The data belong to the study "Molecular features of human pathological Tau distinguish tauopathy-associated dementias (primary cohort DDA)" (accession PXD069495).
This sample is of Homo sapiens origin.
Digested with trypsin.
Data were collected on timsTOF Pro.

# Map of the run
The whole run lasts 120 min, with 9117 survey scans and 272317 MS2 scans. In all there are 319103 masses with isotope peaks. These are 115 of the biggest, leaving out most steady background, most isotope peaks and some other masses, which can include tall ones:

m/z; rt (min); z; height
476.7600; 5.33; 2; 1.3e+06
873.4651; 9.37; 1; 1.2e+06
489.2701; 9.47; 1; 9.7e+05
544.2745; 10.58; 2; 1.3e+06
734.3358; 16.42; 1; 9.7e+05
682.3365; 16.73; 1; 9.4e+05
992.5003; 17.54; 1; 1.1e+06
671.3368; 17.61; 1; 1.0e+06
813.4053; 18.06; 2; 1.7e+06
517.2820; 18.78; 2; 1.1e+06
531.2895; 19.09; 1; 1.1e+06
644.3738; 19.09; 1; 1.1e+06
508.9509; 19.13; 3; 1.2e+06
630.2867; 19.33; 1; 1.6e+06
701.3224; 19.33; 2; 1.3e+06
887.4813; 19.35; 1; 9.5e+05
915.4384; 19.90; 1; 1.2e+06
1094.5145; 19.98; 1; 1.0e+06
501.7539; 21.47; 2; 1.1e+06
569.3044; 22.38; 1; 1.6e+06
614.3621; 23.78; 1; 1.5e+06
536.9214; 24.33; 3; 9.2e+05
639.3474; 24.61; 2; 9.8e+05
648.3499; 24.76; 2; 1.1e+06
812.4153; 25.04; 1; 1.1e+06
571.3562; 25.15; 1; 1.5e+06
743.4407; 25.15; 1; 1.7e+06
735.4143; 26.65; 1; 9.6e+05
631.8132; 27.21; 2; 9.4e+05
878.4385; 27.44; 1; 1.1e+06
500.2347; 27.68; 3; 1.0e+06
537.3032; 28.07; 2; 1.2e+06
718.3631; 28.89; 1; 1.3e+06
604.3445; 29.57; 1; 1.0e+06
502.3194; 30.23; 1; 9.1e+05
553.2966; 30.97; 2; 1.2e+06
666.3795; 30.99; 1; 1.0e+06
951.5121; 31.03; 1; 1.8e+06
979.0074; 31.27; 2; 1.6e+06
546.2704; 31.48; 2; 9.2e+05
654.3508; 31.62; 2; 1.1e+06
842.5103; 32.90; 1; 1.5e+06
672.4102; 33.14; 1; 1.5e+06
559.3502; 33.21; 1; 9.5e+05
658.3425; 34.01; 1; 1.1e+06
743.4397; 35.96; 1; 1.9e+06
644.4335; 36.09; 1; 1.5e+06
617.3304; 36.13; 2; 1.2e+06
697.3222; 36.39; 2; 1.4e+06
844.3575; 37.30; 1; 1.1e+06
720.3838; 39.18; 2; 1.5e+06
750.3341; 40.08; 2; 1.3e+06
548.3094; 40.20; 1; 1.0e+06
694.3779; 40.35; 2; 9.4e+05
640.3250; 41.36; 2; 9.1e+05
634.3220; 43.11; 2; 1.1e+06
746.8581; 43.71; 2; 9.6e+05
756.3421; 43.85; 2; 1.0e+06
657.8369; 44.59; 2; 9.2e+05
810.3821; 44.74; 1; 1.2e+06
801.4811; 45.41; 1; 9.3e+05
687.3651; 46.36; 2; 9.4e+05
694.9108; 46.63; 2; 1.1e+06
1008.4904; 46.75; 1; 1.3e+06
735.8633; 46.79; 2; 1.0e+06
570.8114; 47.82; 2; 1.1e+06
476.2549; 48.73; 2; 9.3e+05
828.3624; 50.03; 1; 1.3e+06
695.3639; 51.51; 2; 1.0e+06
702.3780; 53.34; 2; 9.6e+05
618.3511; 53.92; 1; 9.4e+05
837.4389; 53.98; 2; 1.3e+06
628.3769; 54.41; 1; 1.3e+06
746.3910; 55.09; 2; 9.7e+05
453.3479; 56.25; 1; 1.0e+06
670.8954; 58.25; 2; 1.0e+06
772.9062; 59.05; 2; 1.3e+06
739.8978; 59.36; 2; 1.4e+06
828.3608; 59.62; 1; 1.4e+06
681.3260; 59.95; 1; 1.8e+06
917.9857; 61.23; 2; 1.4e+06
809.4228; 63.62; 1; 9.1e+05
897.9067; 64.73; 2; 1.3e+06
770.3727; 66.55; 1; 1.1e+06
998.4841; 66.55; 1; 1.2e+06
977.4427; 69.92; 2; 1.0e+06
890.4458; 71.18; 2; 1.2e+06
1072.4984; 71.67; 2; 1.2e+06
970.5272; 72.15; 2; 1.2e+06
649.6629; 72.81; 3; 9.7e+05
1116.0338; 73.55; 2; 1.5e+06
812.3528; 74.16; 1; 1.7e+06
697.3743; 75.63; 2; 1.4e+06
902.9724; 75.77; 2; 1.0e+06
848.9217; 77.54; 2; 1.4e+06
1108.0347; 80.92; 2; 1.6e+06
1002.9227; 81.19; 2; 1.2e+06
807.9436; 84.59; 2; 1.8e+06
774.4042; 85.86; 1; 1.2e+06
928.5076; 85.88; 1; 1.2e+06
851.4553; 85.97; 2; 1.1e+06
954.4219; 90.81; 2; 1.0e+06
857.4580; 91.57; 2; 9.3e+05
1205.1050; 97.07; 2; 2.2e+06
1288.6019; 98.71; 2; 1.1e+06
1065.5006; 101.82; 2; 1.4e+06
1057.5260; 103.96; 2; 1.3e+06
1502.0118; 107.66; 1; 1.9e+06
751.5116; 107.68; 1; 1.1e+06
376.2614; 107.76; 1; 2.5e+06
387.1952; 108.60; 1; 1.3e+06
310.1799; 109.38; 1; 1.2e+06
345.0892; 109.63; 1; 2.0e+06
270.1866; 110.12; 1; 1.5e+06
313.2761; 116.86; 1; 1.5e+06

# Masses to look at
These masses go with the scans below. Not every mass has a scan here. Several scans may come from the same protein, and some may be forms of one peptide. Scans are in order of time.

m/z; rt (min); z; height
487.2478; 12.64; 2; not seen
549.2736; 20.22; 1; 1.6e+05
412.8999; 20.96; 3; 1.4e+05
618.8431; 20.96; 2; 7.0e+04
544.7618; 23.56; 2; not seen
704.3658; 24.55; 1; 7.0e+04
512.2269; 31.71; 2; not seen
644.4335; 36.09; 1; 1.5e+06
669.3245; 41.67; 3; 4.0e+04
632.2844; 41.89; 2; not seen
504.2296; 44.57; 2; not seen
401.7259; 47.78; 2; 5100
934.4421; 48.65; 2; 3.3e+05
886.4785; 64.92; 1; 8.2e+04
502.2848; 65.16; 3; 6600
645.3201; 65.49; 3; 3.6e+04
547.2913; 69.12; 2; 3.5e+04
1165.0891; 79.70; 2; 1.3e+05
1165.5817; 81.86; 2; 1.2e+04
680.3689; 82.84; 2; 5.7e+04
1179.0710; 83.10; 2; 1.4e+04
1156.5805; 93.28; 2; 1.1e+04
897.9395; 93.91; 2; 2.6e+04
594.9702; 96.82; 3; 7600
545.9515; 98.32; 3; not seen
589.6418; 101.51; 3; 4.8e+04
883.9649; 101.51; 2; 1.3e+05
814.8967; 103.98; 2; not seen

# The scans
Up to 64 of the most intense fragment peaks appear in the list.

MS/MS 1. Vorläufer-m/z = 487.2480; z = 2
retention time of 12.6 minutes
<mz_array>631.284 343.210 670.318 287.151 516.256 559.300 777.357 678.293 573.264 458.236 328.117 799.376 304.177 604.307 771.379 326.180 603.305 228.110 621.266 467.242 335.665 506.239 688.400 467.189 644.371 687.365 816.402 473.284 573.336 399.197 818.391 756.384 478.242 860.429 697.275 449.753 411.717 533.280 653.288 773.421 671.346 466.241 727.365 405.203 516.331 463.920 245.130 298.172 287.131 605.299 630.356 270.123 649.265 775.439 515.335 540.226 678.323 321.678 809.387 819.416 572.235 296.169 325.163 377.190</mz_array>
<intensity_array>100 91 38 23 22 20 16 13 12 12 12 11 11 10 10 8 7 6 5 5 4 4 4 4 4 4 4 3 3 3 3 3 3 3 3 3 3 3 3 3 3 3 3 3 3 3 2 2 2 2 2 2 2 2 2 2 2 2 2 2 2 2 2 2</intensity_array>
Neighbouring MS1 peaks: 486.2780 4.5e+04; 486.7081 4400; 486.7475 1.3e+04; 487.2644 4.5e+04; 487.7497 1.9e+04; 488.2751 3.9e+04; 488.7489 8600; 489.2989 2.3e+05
Peptide candidates: {"FRPDDPAR": "99%"}
From: Dynamin-1 (DNM1, Q05193)
Annotation: 631.28 b5+, 343.21 y3+, 670.32 y6+, 287.15 b2-NH3+, 516.26 b4+, 573.26 y5+, 458.24 y4+, 328.12 int. PDD, 799.38 b7+, 304.18 b2+, 771.38 a7+, 326.18 y3-NH3+, 335.67 y6++, 478.24 prec-H2O++, 653.29 y6-NH3+, 405.20 y7-NH3++, 287.13 y5++, 809.39 y7-NH3+

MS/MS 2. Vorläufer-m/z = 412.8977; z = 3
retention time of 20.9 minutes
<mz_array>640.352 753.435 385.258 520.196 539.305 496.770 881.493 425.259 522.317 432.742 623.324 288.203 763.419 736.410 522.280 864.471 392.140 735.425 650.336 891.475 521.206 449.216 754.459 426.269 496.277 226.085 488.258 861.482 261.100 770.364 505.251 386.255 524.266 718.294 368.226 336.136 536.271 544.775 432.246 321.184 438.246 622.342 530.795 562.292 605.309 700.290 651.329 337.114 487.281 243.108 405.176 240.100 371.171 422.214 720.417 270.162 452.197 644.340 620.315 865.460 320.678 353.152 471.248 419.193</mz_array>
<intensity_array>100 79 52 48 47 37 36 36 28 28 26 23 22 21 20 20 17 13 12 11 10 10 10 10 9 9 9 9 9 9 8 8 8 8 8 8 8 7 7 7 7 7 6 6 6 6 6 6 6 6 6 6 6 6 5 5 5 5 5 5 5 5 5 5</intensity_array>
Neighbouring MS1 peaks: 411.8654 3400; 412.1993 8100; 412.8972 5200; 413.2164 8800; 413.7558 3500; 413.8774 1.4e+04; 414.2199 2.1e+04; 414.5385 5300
Peptide candidates: {"LNQQLTNHIR": "99%"}
From: Dynamin-1 (DNM1, Q05193) (or a close relative)
Annotation: 640.35 y5+, 753.44 y6+, 539.31 y4+, 496.77 y8-NH3++, 881.49 y7+, 425.26 y3+, 623.32 y5-NH3+, 288.20 y2+, 736.41 y6-NH3+, 522.28 y4-NH3+, 864.47 y7-NH3+, 735.43 y6-H2O+, 496.28 y8-H2O++, 432.25 y7-H2O++, 622.34 y5-H2O+, 243.11 int. NQ, 320.68 y5++

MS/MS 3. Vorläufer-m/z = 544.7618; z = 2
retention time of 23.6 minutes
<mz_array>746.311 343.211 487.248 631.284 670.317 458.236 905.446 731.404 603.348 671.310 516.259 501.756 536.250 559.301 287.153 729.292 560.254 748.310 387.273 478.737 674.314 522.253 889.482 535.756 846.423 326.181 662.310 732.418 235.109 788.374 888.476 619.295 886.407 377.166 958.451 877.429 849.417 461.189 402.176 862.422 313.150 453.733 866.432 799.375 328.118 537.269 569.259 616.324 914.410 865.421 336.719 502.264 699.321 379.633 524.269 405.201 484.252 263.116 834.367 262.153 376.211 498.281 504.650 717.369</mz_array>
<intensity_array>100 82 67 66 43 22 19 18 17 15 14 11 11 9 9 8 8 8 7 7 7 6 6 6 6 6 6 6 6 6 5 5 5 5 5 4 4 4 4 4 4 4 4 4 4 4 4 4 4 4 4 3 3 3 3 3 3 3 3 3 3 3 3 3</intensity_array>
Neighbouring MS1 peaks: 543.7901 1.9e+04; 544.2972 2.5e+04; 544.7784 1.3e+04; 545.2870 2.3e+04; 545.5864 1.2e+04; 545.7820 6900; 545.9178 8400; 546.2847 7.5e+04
Against scan 1, this peptide measures about 115.03 Da heavier. The peaks in common include that scan's y3+, y4+ and y6+. Moved by the same mass: that scan's b4+ to 631.28 (b5+ here), b5+ to 746.31 (b6+ here), b7+ to 914.41 (b8+ here).
Peptide candidates: {"N(deam)FRPDDPAR": "99%"}
From: Dynamin-1 (DNM1, Q05193)
Annotation: 746.31 b6+, 343.21 y3+, 487.25 y8++, 631.28 b5+, 670.32 y6+, 458.24 y4+, 516.26 b4+, 536.25 prec-NH3++, 729.29 b6-NH3+, 478.74 y8-NH3++, 535.76 prec-H2O++, 326.18 y3-NH3+, 235.11 a2+, 886.41 a8+, 402.18 b3-NH3+, 914.41 b8+, 405.20 y7-NH3++

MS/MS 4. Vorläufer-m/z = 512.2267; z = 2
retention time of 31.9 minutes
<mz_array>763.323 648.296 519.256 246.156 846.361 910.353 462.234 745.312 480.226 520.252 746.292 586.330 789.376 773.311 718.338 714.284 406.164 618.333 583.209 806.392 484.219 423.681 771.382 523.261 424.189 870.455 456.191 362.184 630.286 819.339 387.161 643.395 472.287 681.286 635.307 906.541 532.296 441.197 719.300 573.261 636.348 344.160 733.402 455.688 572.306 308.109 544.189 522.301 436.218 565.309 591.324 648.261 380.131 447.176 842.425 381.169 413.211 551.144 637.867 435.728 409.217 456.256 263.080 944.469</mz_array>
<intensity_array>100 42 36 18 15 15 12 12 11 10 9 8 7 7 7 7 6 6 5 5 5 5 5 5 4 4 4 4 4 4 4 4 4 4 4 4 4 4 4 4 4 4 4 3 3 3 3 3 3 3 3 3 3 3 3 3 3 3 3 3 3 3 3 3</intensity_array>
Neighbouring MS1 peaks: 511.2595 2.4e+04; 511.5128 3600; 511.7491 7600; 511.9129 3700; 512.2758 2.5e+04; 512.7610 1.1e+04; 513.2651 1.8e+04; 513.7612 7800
Peptide candidates: {"LM(ox)DEGTDAR": "99%"}
From: Dynamin-1 (DNM1, Q05193) (or a close relative)
Annotation: 763.32 y7+, 648.30 y6+, 519.26 y5+, 246.16 y2+, 846.36 y8-CH4SO+, 910.35 y8+, 462.23 y4+, 745.31 y7-H2O+, 480.23 prec-CH4SO++, 746.29 y7-NH3+, 423.68 y8-CH4SO++, 630.29 y6-H2O+, 441.20 b4-CH4SO+, 344.16 y3-NH3+, 455.69 y8++, 447.18 y8-NH3++

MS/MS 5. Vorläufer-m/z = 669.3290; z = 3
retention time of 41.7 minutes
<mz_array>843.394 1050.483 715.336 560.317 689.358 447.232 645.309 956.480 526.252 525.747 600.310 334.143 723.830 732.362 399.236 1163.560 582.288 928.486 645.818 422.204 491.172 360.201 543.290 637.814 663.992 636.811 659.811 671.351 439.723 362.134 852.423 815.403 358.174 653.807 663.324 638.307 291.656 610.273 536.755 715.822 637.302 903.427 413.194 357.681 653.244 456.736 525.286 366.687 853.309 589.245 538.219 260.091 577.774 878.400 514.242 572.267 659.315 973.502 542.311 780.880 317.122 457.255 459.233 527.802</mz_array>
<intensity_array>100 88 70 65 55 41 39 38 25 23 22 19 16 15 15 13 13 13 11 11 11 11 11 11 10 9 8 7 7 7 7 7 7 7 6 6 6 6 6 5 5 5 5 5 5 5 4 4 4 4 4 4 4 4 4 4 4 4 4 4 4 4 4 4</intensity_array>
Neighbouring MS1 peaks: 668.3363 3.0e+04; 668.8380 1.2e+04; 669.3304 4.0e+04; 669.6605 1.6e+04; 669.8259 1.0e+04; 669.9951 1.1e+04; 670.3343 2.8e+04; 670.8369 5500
Peptide candidates: {"RIEGSGDQIDT(-h2o)YELSGGAR": "55%", "RIEGSGDQID(-h2o)TYELSGGAR": "35%"}
Too few site-determining ions to place the modification firmly.
From: Dynamin-1 (DNM1, Q05193)
Annotation for the leading candidate: 843.39 b8+, 1050.48 y10+, 715.34 b7+, 560.32 y6+, 689.36 y7+, 447.23 y5+, 956.48 b9+, 526.25 y10++ isotope, 525.75 y10++, 600.31 b6+, 723.83 b13++, 399.24 b3+, 1163.56 y11+, 582.29 y11++, 928.49 a9+, 422.20 b8++, 360.20 y4+, 543.29 b5+, 637.81 y12-NH3++, 671.35 y7-H2O+, 362.13 int. DT(-h2o)Y, 852.42 y8+, 815.40 a8+, 358.17 b7++, 663.32 prec-H2O+++, 291.66 b6-H2O++, 413.19 b8-H2O++, 525.29 b5-H2O+, 260.09 int. SGD, 577.77 b11++, 659.32 b12++, 542.31 y6-H2O+, 459.23 y9-H2O++

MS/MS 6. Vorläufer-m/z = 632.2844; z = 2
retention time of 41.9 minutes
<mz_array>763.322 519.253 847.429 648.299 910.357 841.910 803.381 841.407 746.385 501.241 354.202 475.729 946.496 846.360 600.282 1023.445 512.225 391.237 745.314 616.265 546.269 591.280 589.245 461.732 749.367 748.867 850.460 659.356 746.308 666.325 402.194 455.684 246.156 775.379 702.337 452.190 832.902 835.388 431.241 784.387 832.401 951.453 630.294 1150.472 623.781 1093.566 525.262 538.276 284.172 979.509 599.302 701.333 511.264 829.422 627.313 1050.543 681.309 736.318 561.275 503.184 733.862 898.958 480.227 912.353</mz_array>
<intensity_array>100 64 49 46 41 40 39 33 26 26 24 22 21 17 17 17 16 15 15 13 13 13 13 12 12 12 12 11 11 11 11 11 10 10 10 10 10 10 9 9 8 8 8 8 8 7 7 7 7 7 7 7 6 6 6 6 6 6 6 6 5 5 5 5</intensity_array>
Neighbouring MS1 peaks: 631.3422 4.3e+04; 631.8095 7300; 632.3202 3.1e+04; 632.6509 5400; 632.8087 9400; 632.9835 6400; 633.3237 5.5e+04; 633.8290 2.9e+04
Peptide candidates: none found

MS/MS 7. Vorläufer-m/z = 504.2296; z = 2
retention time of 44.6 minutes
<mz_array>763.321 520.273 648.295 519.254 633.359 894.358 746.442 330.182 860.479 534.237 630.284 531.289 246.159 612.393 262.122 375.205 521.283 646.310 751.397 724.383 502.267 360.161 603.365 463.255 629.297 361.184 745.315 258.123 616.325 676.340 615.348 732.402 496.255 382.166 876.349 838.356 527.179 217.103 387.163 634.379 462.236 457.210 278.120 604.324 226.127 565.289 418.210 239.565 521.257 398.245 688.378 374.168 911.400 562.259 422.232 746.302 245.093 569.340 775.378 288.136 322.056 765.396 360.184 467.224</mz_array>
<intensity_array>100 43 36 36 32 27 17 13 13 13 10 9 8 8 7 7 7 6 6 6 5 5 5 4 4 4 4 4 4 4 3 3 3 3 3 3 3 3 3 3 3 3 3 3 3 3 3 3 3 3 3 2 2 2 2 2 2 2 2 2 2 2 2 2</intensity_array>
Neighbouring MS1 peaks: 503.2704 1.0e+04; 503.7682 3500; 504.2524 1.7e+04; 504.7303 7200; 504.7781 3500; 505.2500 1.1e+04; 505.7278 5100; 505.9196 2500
Compared with scan 4, this peptide measures about 15.99 Da lighter. Shared peaks include scan 4's y2+, y4+, y5+, y6+ and y7+. Moved by the same mass: that scan's y8+ to 894.36.
Peptide candidates: {"LMDEGTDAR": "99%"}
From: Dynamin-1 (DNM1, Q05193) (or a close relative)
Annotation: 763.32 y7+, 648.30 y6+, 519.25 y5+, 894.36 y8+, 630.28 y6-H2O+, 246.16 y2+, 360.16 b3+, 361.18 y3+, 745.32 y7-H2O+, 382.17 y7++, 876.35 y8-H2O+, 462.24 y4+, 746.30 y7-NH3+

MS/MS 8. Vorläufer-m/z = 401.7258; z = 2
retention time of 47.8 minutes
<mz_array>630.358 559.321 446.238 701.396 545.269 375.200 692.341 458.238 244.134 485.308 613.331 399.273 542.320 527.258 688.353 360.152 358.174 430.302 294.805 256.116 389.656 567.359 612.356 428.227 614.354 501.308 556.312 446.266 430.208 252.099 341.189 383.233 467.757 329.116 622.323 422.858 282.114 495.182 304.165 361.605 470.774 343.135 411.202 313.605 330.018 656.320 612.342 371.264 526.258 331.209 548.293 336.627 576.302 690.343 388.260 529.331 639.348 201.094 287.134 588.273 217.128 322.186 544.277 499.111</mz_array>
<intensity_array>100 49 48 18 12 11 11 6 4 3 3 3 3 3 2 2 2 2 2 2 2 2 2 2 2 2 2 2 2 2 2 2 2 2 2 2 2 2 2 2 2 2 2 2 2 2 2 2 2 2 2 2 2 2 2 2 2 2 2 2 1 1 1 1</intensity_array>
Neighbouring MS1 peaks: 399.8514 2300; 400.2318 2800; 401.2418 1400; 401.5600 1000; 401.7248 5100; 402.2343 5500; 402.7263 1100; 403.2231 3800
Peptide candidates: {"TAALAAER": "99%"}
From: Dynamin-1 (DNM1, Q05193)
Annotation: 630.36 y6+, 559.32 y5+, 446.24 y4+, 701.40 y7+, 375.20 y3+, 613.33 y6-NH3+, 358.17 y3-NH3+, 428.23 y4-H2O+, 304.17 y2+, 612.34 y6-H2O+, 287.13 y2-NH3+

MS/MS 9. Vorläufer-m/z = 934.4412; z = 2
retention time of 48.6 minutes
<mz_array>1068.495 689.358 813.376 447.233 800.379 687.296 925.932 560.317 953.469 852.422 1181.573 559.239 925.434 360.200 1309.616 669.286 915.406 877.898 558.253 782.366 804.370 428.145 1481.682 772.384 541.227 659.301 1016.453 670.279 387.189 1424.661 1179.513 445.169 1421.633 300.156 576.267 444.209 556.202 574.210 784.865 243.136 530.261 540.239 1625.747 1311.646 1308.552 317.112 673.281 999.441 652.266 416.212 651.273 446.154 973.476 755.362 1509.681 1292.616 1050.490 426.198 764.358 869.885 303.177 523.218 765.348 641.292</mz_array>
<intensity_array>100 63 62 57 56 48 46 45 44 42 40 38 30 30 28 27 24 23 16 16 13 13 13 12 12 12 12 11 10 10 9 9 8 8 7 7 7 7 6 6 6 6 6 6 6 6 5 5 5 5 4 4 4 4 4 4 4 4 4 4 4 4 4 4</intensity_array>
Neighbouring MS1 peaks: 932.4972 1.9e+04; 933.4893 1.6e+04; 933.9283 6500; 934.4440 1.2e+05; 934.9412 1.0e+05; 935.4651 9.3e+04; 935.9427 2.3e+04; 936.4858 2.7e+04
Peptide candidates: {"IEGSGDQIDTYELSGGAR": "99%"}
From: Dynamin-1 (DNM1, Q05193)
Annotation: 1068.50 y10+, 689.36 y7+, 813.38 y16++, 447.23 y5+, 800.38 b8+, 687.30 b7+, 925.93 prec-NH3++, 560.32 y6+, 953.47 y9+, 852.42 y8+, 1181.57 y11+, 559.24 b6+, 925.43 prec-H2O++, 360.20 y4+, 669.29 b7-H2O+, 915.41 b9+, 877.90 y17++, 782.37 b8-H2O+, 804.37 y16-H2O++, 1481.68 y14+, 772.38 a8+, 541.23 b6-H2O+, 659.30 a7+, 1016.45 b10+, 387.19 b4+, 1424.66 y13+, 1179.51 b11+, 1421.63 b13+, 300.16 b3+, 444.21 b5+, 784.87 y15++, 243.14 b2+, 1625.75 y16+, 1308.55 b12+, 317.11 int. GSGD, 999.44 b10-NH3+, 416.21 a5+, 1292.62 y12-NH3+, 1050.49 y10-H2O+, 426.20 b5-H2O+, 303.18 y3+

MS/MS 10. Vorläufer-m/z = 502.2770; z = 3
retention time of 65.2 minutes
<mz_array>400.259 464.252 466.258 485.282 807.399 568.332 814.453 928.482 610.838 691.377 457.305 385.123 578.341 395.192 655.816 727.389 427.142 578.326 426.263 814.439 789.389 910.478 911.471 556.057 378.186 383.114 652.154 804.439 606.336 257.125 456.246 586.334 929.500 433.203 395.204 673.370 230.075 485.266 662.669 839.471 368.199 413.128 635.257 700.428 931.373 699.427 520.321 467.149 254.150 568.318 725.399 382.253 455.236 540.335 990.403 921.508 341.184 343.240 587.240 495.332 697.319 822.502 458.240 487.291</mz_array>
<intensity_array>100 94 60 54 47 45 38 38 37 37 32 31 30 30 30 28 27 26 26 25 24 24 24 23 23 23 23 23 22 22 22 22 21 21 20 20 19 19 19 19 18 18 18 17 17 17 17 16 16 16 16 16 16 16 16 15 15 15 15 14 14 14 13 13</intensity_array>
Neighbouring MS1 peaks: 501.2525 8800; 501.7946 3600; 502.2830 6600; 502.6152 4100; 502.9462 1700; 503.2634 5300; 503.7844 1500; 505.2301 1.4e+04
Peptide candidates: {"KGWLTIN(deam)NIGIM(ox)K": "99%"}
From: Dynamin-1 (DNM1, Q05193)
Annotation: 464.25 y4+, 485.28 b4+, 928.48 b8+, 691.38 y6+, 395.19 y7-NH3++, 814.44 b7+, 789.39 y7-NH3+, 910.48 b8-H2O+, 911.47 b8-NH3+, 606.34 b11++, 586.33 b5+, 699.43 b6+, 568.32 b5-H2O+, 458.24 int. GWLT

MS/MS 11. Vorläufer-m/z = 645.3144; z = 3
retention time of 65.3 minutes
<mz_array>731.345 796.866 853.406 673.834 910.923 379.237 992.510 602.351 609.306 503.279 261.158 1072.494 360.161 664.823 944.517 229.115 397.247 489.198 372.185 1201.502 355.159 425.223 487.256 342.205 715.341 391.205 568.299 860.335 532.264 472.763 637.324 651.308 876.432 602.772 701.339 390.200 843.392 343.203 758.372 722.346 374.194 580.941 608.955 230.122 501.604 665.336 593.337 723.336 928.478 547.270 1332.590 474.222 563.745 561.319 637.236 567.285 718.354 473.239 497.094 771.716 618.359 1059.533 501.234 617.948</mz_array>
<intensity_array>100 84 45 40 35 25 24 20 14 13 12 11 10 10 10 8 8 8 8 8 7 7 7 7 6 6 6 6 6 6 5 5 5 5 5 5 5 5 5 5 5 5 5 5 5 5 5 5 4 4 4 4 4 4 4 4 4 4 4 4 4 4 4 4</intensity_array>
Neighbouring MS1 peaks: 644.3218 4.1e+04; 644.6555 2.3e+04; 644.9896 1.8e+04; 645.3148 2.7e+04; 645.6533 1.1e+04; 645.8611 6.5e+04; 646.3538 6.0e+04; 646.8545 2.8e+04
Peptide candidates: {"LDLMDEGTDARDVLENK": "99%"}
From: Dynamin-1 (DNM1, Q05193) (or a close relative)
Annotation: 731.35 y13++, 796.87 y14++, 853.41 y15++, 673.83 y12++, 910.92 y16++, 602.35 y5+, 609.31 y11++, 503.28 y4+, 261.16 y2+, 360.16 int. DLM, 664.82 y12-H2O++, 944.52 y8+, 229.12 b2+, 372.19 y3-H2O+, 342.21 b3+, 472.76 y8++, 390.20 y3+, 722.35 y13-H2O++, 1332.59 b12+, 473.24 b4+, 1059.53 y9+

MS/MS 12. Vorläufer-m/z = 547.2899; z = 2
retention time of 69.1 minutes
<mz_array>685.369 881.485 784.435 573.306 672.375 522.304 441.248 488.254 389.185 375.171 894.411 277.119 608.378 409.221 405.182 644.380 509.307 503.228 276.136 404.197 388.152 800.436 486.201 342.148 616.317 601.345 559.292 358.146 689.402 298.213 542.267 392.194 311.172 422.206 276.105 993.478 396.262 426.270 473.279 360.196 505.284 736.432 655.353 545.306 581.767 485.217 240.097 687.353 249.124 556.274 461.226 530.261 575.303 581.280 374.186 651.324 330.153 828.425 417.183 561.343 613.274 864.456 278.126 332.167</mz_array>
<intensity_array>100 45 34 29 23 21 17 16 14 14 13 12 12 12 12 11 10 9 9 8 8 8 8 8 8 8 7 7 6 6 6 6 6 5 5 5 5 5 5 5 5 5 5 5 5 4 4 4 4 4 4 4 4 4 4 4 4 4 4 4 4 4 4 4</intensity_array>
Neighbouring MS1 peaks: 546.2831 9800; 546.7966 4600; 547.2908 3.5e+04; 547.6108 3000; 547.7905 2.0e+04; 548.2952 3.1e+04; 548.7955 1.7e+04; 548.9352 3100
Peptide candidates: {"ALLQM(ox)VQQF": "99%"}
From: Dynamin-1 (DNM1, Q05193) (or a close relative)
Annotation: 573.31 b5+, 672.38 b6+, 277.12 y2-NH3+, 608.38 b6-CH4SO+, 405.18 y3-NH3+, 644.38 a6+, 509.31 b5-CH4SO+, 276.14 y2-H2O+, 800.44 b7+, 298.21 b3+, 422.21 y3+, 426.27 b4+, 736.43 b7-CH4SO+, 655.35 b6-NH3+, 556.27 b5-NH3+

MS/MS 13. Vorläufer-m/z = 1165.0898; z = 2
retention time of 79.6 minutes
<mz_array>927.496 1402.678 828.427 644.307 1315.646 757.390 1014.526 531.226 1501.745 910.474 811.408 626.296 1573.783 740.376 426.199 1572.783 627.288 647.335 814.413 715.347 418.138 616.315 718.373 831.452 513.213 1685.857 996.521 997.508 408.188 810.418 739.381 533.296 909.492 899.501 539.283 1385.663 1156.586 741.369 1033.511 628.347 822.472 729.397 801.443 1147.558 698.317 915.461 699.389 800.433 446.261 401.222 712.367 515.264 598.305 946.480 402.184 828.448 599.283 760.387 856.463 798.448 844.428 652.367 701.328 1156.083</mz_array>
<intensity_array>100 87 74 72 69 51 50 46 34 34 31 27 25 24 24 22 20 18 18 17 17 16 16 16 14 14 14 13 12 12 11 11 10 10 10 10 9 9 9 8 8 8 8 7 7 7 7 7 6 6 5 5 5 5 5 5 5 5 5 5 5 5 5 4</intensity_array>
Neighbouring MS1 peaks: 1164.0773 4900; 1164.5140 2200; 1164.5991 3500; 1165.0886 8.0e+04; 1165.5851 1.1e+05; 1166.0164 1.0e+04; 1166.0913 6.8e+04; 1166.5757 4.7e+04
Peptide candidates: {"ENC(pam)LILAVSPANSDLANSDALK": "99%"}
From: Dynamin-1 (DNM1, Q05193)
Annotation: 927.50 b8+, 1402.68 y14+, 828.43 b7+, 644.31 b5+, 1315.65 y13+, 757.39 b6+, 1014.53 b9+, 531.23 b4+, 1501.75 y15+, 910.47 b8-NH3+, 811.41 b7-NH3+, 626.30 b5-H2O+, 1573.78 y16+ isotope, 1572.78 y16+, 647.34 y6+, 418.14 b3+, 616.32 a5+, 718.37 y7+, 831.45 y8+, 513.21 b4-H2O+, 1685.86 y17+, 996.52 b9-H2O+, 997.51 b9-NH3+, 810.42 b7-H2O+, 739.38 b6-H2O+, 533.30 y5+, 909.49 b8-H2O+, 899.50 a8+, 1385.66 y14-NH3+, 1156.59 prec-H2O++ isotope, 1033.51 y10+, 729.40 a6+, 1147.56 y11+, 800.43 a7+, 446.26 y4+, 401.22 int. C(pam)LI, 515.26 int. NC(pam)LI, 946.48 y9+, 1156.08 prec-H2O++

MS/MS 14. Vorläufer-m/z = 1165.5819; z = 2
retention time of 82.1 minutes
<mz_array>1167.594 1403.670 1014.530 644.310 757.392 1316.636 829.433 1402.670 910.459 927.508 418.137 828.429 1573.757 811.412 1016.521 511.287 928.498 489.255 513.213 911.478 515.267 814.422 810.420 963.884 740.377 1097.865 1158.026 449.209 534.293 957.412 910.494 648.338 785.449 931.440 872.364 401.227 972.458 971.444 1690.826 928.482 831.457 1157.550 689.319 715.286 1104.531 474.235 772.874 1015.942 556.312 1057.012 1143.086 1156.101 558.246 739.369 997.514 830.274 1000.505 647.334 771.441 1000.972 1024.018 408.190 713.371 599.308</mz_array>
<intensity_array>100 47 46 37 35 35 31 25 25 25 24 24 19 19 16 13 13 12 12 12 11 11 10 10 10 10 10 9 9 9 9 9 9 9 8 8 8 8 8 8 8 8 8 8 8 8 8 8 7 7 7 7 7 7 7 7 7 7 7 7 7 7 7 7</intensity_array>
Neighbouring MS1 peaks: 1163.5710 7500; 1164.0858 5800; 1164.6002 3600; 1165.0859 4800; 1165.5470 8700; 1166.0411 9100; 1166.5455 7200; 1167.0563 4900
Compared with scan 13, this peptide measures about 0.98 Da heavier. Shared peaks include scan 13's b3+, b5+, b6+, b7+, b8+, b9+, y6+ and y8+. Moved by the same mass: scan 13's y13+ to 1316.64, y14+ to 1403.67, y16+ to 1573.76.
Peptide candidates: {"ENC(pam)LILAVSPAN(deam)SDLANSDALK": "80%"}
From: Dynamin-1 (DNM1, Q05193), if the peptide is right
Annotation: 1403.67 y14+, 1014.53 b9+, 644.31 b5+, 757.39 b6+, 1316.64 y13+, 910.46 b8-NH3+, 927.51 b8+, 418.14 b3+, 828.43 b7+, 1573.76 y16+, 811.41 b7-NH3+, 513.21 b4-H2O+, 515.27 int. NC(pam)LI, 814.42 y8-NH3+, 810.42 b7-H2O+, 740.38 b6-NH3+, 928.48 y9-H2O+, 831.46 y8+, 997.51 b9-NH3+, 647.33 y6+

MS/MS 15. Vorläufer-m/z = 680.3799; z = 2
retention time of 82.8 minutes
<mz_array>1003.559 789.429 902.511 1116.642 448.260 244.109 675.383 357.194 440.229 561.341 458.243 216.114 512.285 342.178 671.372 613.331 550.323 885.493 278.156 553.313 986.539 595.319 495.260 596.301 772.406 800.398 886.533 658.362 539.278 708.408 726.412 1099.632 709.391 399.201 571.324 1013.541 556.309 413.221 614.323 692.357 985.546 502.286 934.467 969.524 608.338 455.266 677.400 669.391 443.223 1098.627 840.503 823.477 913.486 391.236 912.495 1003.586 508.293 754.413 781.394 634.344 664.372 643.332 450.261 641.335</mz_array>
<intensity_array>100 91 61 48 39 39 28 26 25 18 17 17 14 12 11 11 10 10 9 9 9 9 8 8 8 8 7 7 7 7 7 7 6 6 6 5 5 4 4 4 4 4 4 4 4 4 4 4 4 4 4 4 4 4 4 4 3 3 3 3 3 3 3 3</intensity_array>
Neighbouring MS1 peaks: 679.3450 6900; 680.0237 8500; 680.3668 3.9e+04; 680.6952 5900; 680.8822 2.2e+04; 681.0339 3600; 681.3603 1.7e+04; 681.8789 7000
Peptide candidates: {"GWLTINNIGIMK": "99%"}
From: Dynamin-1 (DNM1, Q05193)
Annotation: 1003.56 y9+, 789.43 y7+, 902.51 y8+, 1116.64 y10+, 448.26 y4+, 244.11 b2+, 675.38 y6+, 357.19 b3+, 440.23 b4-H2O+, 561.34 y5+, 458.24 b4+, 216.11 a2+, 342.18 int. INN, 671.37 prec-H2O++, 550.32 y10-NH3++, 885.49 y8-NH3+, 278.16 y2+, 553.31 b5-H2O+, 986.54 y9-NH3+, 772.41 y7-NH3+, 658.36 y6-NH3+, 1099.63 y10-NH3+, 399.20 int. NNIG, 571.32 b5+, 985.55 y9-H2O+, 502.29 y9++, 969.52 b9+, 443.22 int. TINN, 1098.63 y10-H2O+, 391.24 y3+, 912.50 b8+, 781.39 b7-H2O+

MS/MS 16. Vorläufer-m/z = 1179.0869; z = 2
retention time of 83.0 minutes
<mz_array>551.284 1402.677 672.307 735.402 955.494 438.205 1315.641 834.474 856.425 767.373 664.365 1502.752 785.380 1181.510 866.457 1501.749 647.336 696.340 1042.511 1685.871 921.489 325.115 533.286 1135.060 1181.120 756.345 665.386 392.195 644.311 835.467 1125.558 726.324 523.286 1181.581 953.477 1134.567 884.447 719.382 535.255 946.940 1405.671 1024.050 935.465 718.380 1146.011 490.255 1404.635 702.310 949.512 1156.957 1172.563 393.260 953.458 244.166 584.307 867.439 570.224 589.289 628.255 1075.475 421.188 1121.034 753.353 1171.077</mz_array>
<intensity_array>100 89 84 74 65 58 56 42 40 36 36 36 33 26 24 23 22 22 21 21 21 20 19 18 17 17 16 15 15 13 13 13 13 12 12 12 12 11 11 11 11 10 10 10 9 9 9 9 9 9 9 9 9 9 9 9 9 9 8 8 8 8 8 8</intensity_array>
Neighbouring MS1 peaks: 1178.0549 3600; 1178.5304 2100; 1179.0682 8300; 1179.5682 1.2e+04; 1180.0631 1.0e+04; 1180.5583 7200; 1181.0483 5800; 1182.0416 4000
Peptide candidates: {"(fo)-ENC(pam)LILAVSPANSDLANSDALK": "40%"}
From: Dynamin-1 (DNM1, Q05193), if the peptide is right
Annotation: 1402.68 y14+, 672.31 b5+, 955.49 b8+, 1315.64 y13+, 856.43 b7+, 767.37 b6-H2O+, 1502.75 y15+ isotope, 785.38 b6+, 1501.75 y15+, 647.34 y6+, 1042.51 b9+, 1685.87 y17+, 533.29 y5+, 644.31 a5+, 718.38 y7+

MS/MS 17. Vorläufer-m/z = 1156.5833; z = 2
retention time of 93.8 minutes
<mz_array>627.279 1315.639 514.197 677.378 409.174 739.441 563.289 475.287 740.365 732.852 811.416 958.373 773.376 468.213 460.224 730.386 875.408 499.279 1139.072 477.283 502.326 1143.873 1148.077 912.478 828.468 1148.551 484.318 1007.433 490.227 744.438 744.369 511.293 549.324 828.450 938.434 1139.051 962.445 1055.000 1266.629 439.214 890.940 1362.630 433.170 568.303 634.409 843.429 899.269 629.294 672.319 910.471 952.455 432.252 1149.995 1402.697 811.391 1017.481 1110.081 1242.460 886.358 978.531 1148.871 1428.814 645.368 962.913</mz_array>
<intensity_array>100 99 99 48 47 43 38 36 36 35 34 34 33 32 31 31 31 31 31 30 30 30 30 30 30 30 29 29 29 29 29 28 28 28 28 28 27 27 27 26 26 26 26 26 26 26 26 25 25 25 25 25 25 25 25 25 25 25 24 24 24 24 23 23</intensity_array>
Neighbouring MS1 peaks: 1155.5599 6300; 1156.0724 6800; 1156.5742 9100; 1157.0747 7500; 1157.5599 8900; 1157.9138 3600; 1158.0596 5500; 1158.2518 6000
Peptide candidates: no peptide assigned

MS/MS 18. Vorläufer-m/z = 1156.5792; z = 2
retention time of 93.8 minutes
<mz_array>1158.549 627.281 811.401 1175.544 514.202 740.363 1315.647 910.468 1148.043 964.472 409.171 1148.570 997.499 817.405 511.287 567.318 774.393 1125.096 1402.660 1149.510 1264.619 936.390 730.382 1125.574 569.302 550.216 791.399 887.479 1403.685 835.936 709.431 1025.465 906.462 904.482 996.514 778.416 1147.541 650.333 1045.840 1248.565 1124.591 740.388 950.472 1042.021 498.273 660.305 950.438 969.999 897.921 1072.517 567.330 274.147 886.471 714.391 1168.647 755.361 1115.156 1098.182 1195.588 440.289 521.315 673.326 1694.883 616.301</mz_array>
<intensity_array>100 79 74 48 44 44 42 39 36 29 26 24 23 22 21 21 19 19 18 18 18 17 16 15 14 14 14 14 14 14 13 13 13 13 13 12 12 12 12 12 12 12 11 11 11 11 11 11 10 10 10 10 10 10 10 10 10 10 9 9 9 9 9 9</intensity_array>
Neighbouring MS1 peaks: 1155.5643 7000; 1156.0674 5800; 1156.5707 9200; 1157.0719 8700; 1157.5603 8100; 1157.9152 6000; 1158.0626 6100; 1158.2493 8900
Peptide candidates: {"EN(-nh3)C(pam)LILAVSPANSDLANSDALK": "20%", "N(-nh3)EC(pam)LILAVSPANSDLANSDALK": "5%"}
The order of two neighbouring residues is in doubt.
From: Dynamin-1 (DNM1, Q05193), if the peptide is right
Annotation for the leading candidate: 627.28 b5+, 811.40 b7+, 514.20 b4+, 740.36 b6+, 1315.65 y13+, 910.47 b8+, 1148.57 b11-NH3+, 997.50 b9+

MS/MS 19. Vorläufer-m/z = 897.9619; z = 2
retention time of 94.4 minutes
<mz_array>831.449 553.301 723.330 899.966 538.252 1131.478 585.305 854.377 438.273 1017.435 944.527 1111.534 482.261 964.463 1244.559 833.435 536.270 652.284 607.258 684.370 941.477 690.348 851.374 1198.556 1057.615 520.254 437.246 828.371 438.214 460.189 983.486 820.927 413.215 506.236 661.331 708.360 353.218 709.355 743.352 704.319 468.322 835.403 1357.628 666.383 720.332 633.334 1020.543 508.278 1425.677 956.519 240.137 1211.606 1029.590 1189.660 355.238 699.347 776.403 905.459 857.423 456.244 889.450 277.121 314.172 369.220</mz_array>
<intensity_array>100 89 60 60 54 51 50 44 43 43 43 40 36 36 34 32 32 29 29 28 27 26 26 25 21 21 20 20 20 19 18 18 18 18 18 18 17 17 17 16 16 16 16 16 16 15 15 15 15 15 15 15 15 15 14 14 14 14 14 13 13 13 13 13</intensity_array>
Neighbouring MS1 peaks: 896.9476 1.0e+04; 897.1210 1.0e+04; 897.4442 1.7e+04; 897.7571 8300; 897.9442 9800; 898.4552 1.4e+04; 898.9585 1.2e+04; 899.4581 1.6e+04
Peptide candidates: {"(fo)-ALLQMVQQFAVDFEK": "30%"}
From: Dynamin-1 (DNM1, Q05193) (or a close relative), if the peptide is right
Annotation: 538.25 y4+, 585.31 b5+, 1111.53 y9+, 684.37 b6+, 690.35 y6-H2O+, 437.25 b4-NH3+, 983.49 y8+, 708.36 y6+, 889.45 prec-NH3++

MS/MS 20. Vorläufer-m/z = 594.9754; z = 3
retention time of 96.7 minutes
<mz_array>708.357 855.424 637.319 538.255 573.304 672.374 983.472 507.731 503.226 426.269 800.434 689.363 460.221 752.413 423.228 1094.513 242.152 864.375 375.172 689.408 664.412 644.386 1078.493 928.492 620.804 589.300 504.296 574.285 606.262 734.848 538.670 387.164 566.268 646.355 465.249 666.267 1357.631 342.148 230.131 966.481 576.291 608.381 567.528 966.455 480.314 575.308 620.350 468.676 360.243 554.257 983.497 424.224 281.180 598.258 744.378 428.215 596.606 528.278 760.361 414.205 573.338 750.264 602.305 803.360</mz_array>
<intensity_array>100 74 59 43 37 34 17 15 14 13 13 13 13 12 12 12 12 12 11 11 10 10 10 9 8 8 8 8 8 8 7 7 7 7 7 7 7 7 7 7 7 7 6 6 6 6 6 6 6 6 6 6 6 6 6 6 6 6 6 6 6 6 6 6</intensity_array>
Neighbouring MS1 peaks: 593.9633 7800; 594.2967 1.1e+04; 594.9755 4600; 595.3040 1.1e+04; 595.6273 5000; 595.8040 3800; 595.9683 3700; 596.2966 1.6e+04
Against scan 12, this peptide measures about 689.34 Da heavier. Shared peaks include scan 12's b4+, b5+, b6+ and b7+.
Peptide candidates: {"ALLQM(ox)VQQFAVDFEK": "99%"}
From: Dynamin-1 (DNM1, Q05193) (or a close relative)
Annotation: 708.36 y6+, 855.42 y7+, 637.32 y5+, 538.26 y4+, 573.30 b5+, 672.37 b6+, 983.47 y8+, 503.23 int. QM(ox)VQ, 426.27 b4+, 800.43 b7+, 423.23 y3+, 1094.51 y9-NH3+, 242.15 int. LQ, 375.17 int. QM(ox)V, 928.49 b8+, 589.30 prec-NH3+++, 734.85 y12-NH3++, 1357.63 y11+, 966.46 y8-NH3+, 428.22 y7++

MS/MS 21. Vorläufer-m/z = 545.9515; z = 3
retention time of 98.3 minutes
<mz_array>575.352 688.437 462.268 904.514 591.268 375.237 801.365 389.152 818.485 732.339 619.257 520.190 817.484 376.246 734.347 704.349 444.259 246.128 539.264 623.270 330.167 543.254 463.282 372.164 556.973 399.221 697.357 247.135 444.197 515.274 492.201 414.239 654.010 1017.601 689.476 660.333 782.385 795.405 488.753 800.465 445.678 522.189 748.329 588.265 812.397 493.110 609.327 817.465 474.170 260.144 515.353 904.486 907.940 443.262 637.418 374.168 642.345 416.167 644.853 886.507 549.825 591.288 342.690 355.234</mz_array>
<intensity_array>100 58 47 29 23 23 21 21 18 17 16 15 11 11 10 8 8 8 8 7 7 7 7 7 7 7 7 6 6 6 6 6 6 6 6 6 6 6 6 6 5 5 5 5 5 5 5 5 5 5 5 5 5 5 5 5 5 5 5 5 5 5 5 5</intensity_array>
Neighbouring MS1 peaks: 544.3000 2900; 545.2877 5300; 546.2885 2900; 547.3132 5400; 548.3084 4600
Peptide candidates: {"C(pam)VDMVISELISTVR": "99%"}
From: Dynamin-1 (DNM1, Q05193)
Annotation: 575.35 y5+, 688.44 y6+, 462.27 y4+, 904.51 y8+, 591.27 a5+, 375.24 y3+, 801.37 b7-H2O+, 389.15 b3+, 732.34 b6+, 619.26 b5+, 520.19 b4+, 817.48 y7+, 704.35 a6+, 444.26 y4-H2O+, 246.13 a2+, 330.17 int. ISE, 1017.60 y9+, 886.51 y8-H2O+, 549.83 y10-H2O++

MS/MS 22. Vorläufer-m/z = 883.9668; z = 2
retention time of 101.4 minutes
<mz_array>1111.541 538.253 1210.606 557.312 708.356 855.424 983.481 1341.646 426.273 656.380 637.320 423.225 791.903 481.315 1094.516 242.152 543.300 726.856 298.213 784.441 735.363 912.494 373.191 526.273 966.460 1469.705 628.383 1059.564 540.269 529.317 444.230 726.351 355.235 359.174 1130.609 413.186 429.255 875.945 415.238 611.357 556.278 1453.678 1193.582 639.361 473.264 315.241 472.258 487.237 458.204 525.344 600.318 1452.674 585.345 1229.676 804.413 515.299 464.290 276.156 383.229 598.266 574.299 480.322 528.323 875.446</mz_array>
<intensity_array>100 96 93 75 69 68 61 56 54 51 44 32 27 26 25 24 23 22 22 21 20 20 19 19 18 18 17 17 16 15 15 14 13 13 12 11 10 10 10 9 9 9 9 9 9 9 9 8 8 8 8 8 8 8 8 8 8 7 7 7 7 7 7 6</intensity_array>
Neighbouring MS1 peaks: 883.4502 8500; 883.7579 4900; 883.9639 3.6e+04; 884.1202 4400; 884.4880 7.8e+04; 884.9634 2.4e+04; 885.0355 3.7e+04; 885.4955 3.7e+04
Relative to scan 20, the neutral mass is about 15.99 Da lighter. Recurring here: that scan's b4+, y3+, y4+, y5+, y6+, y7+ and y8+. Shifted by that mass: that scan's b5+ to 557.31, b6+ to 656.38, b7+ to 784.44, b8+ to 912.49, y11+ to 1341.65.
Peptide candidates: {"ALLQMVQQFAVDFEK": "99%"}
From: Dynamin-1 (DNM1, Q05193) (or a close relative)
Annotation: 1111.54 y9+, 538.25 y4+, 1210.61 y10+, 557.31 b5+, 708.36 y6+, 855.42 y7+, 983.48 y8+, 1341.65 y11+, 426.27 b4+, 656.38 b6+, 637.32 y5+, 423.23 y3+, 791.90 y13++, 1094.52 y9-NH3+, 242.15 int. LQ, 726.86 y12-NH3++, 298.21 b3+, 784.44 b7+, 735.36 y12++, 912.49 b8+, 373.19 int. LQM, 966.46 y8-NH3+, 1469.71 y12+, 628.38 a6+, 1059.56 b9+, 529.32 a5+, 726.35 y12-H2O++, 355.24 int. LLQ, 359.17 int. QMV, 1130.61 b10+, 875.95 prec-NH3++ isotope, 556.28 y9++, 1453.68 y12-NH3+ isotope, 1193.58 y10-NH3+, 639.36 b6-NH3+, 472.26 int. LQMV, 487.24 int. QMVQ, 1452.67 y12-NH3+, 1229.68 b11+, 276.16 y2+, 875.45 prec-NH3++

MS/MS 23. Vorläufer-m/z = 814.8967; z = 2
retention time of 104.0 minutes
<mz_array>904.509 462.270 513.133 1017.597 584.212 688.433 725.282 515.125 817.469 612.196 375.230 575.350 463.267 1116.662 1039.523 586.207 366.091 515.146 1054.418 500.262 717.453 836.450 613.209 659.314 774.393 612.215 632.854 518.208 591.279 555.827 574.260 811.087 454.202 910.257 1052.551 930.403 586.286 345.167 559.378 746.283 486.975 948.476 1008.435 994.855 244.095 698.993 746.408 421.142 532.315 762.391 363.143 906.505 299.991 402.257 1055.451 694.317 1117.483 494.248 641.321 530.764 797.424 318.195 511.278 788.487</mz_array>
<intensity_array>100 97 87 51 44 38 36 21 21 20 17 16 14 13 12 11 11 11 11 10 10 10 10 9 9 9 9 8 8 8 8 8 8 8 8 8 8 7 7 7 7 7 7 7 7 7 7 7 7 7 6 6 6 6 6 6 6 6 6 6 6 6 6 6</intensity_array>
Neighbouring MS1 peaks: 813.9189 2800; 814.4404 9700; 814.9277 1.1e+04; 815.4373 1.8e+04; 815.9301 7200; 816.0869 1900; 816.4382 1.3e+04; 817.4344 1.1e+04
Against scan 21, the neutral mass is about 7.05 Da lighter. The peaks in common include scan 21's y3+, y4+, y5+, y6+, y7+, y8+ and y9+. Shifted by that mass: that scan's b4+ to 513.13, b5+ to 612.20, b6+ to 725.28.
Peptide candidates: {"C(triox)VDM(ox)VISELISTVR": "85%"}
From: Dynamin-1 (DNM1, Q05193)
Annotation: 904.51 y8+, 462.27 y4+, 513.13 b4+, 1017.60 y9+, 688.43 y6+, 725.28 b6+, 817.47 y7+, 612.20 b5+, 375.23 y3+, 575.35 y5+, 1116.66 y10+, 366.09 b3+

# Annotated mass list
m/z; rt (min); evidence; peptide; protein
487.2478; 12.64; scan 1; FRPDDPAR; DNM1
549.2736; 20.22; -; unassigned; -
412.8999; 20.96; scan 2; LNQQLTNHIR; DNM1 (or a close relative)
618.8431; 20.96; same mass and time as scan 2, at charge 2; LNQQLTNHIR; DNM1 (or a close relative)
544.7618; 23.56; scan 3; N(deam)FRPDDPAR; DNM1
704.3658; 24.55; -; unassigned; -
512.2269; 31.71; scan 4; LM(ox)DEGTDAR; DNM1 (or a close relative)
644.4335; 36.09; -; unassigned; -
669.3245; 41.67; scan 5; RIEGSGDQIDT(-h2o)YELSGGAR (site uncertain); DNM1
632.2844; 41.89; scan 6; unassigned; -
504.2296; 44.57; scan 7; LMDEGTDAR; DNM1 (or a close relative)
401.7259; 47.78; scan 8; TAALAAER; DNM1
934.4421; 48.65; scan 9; IEGSGDQIDTYELSGGAR; DNM1
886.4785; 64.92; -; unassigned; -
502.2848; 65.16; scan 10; KGWLTIN(deam)NIGIM(ox)K; DNM1
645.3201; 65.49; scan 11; LDLMDEGTDARDVLENK; DNM1 (or a close relative)
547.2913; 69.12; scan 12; ALLQM(ox)VQQF; DNM1 (or a close relative)
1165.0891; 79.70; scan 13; ENC(pam)LILAVSPANSDLANSDALK; DNM1
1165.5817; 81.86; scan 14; ENC(pam)LILAVSPAN(deam)SDLANSDALK (uncertain); DNM1, if the peptide is right
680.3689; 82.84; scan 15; GWLTINNIGIMK; DNM1
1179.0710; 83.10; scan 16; (fo)-ENC(pam)LILAVSPANSDLANSDALK (only a guess); DNM1, if the peptide is right
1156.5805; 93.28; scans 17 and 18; EN(-nh3)C(pam)LILAVSPANSDLANSDALK (only a guess); DNM1, if the peptide is right
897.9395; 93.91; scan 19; (fo)-ALLQMVQQFAVDFEK (only a guess); DNM1 (or a close relative), if the peptide is right
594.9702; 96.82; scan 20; ALLQM(ox)VQQFAVDFEK; DNM1 (or a close relative)
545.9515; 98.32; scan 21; C(pam)VDMVISELISTVR; DNM1
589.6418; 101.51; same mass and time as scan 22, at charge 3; ALLQMVQQFAVDFEK; DNM1 (or a close relative)
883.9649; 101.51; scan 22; ALLQMVQQFAVDFEK; DNM1 (or a close relative)
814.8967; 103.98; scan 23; C(triox)VDM(ox)VISELISTVR; DNM1

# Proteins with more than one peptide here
- Scans 1, 2, 3, 4, 5, 7, 8, 9, 10, 11, 12, 13, 15, 20, 21, 22 and 23: 14 peptides of Dynamin-1 (DNM1, Q05193). These scans cover residues 167-188, 207-223, 249-256, 281-290, 316-324, 328-361, 427-440 and 523-535 of its 864 residues. 5 of the peptides could also come from a close relative. Scans 14, 16, 18 and 19 may belong here too.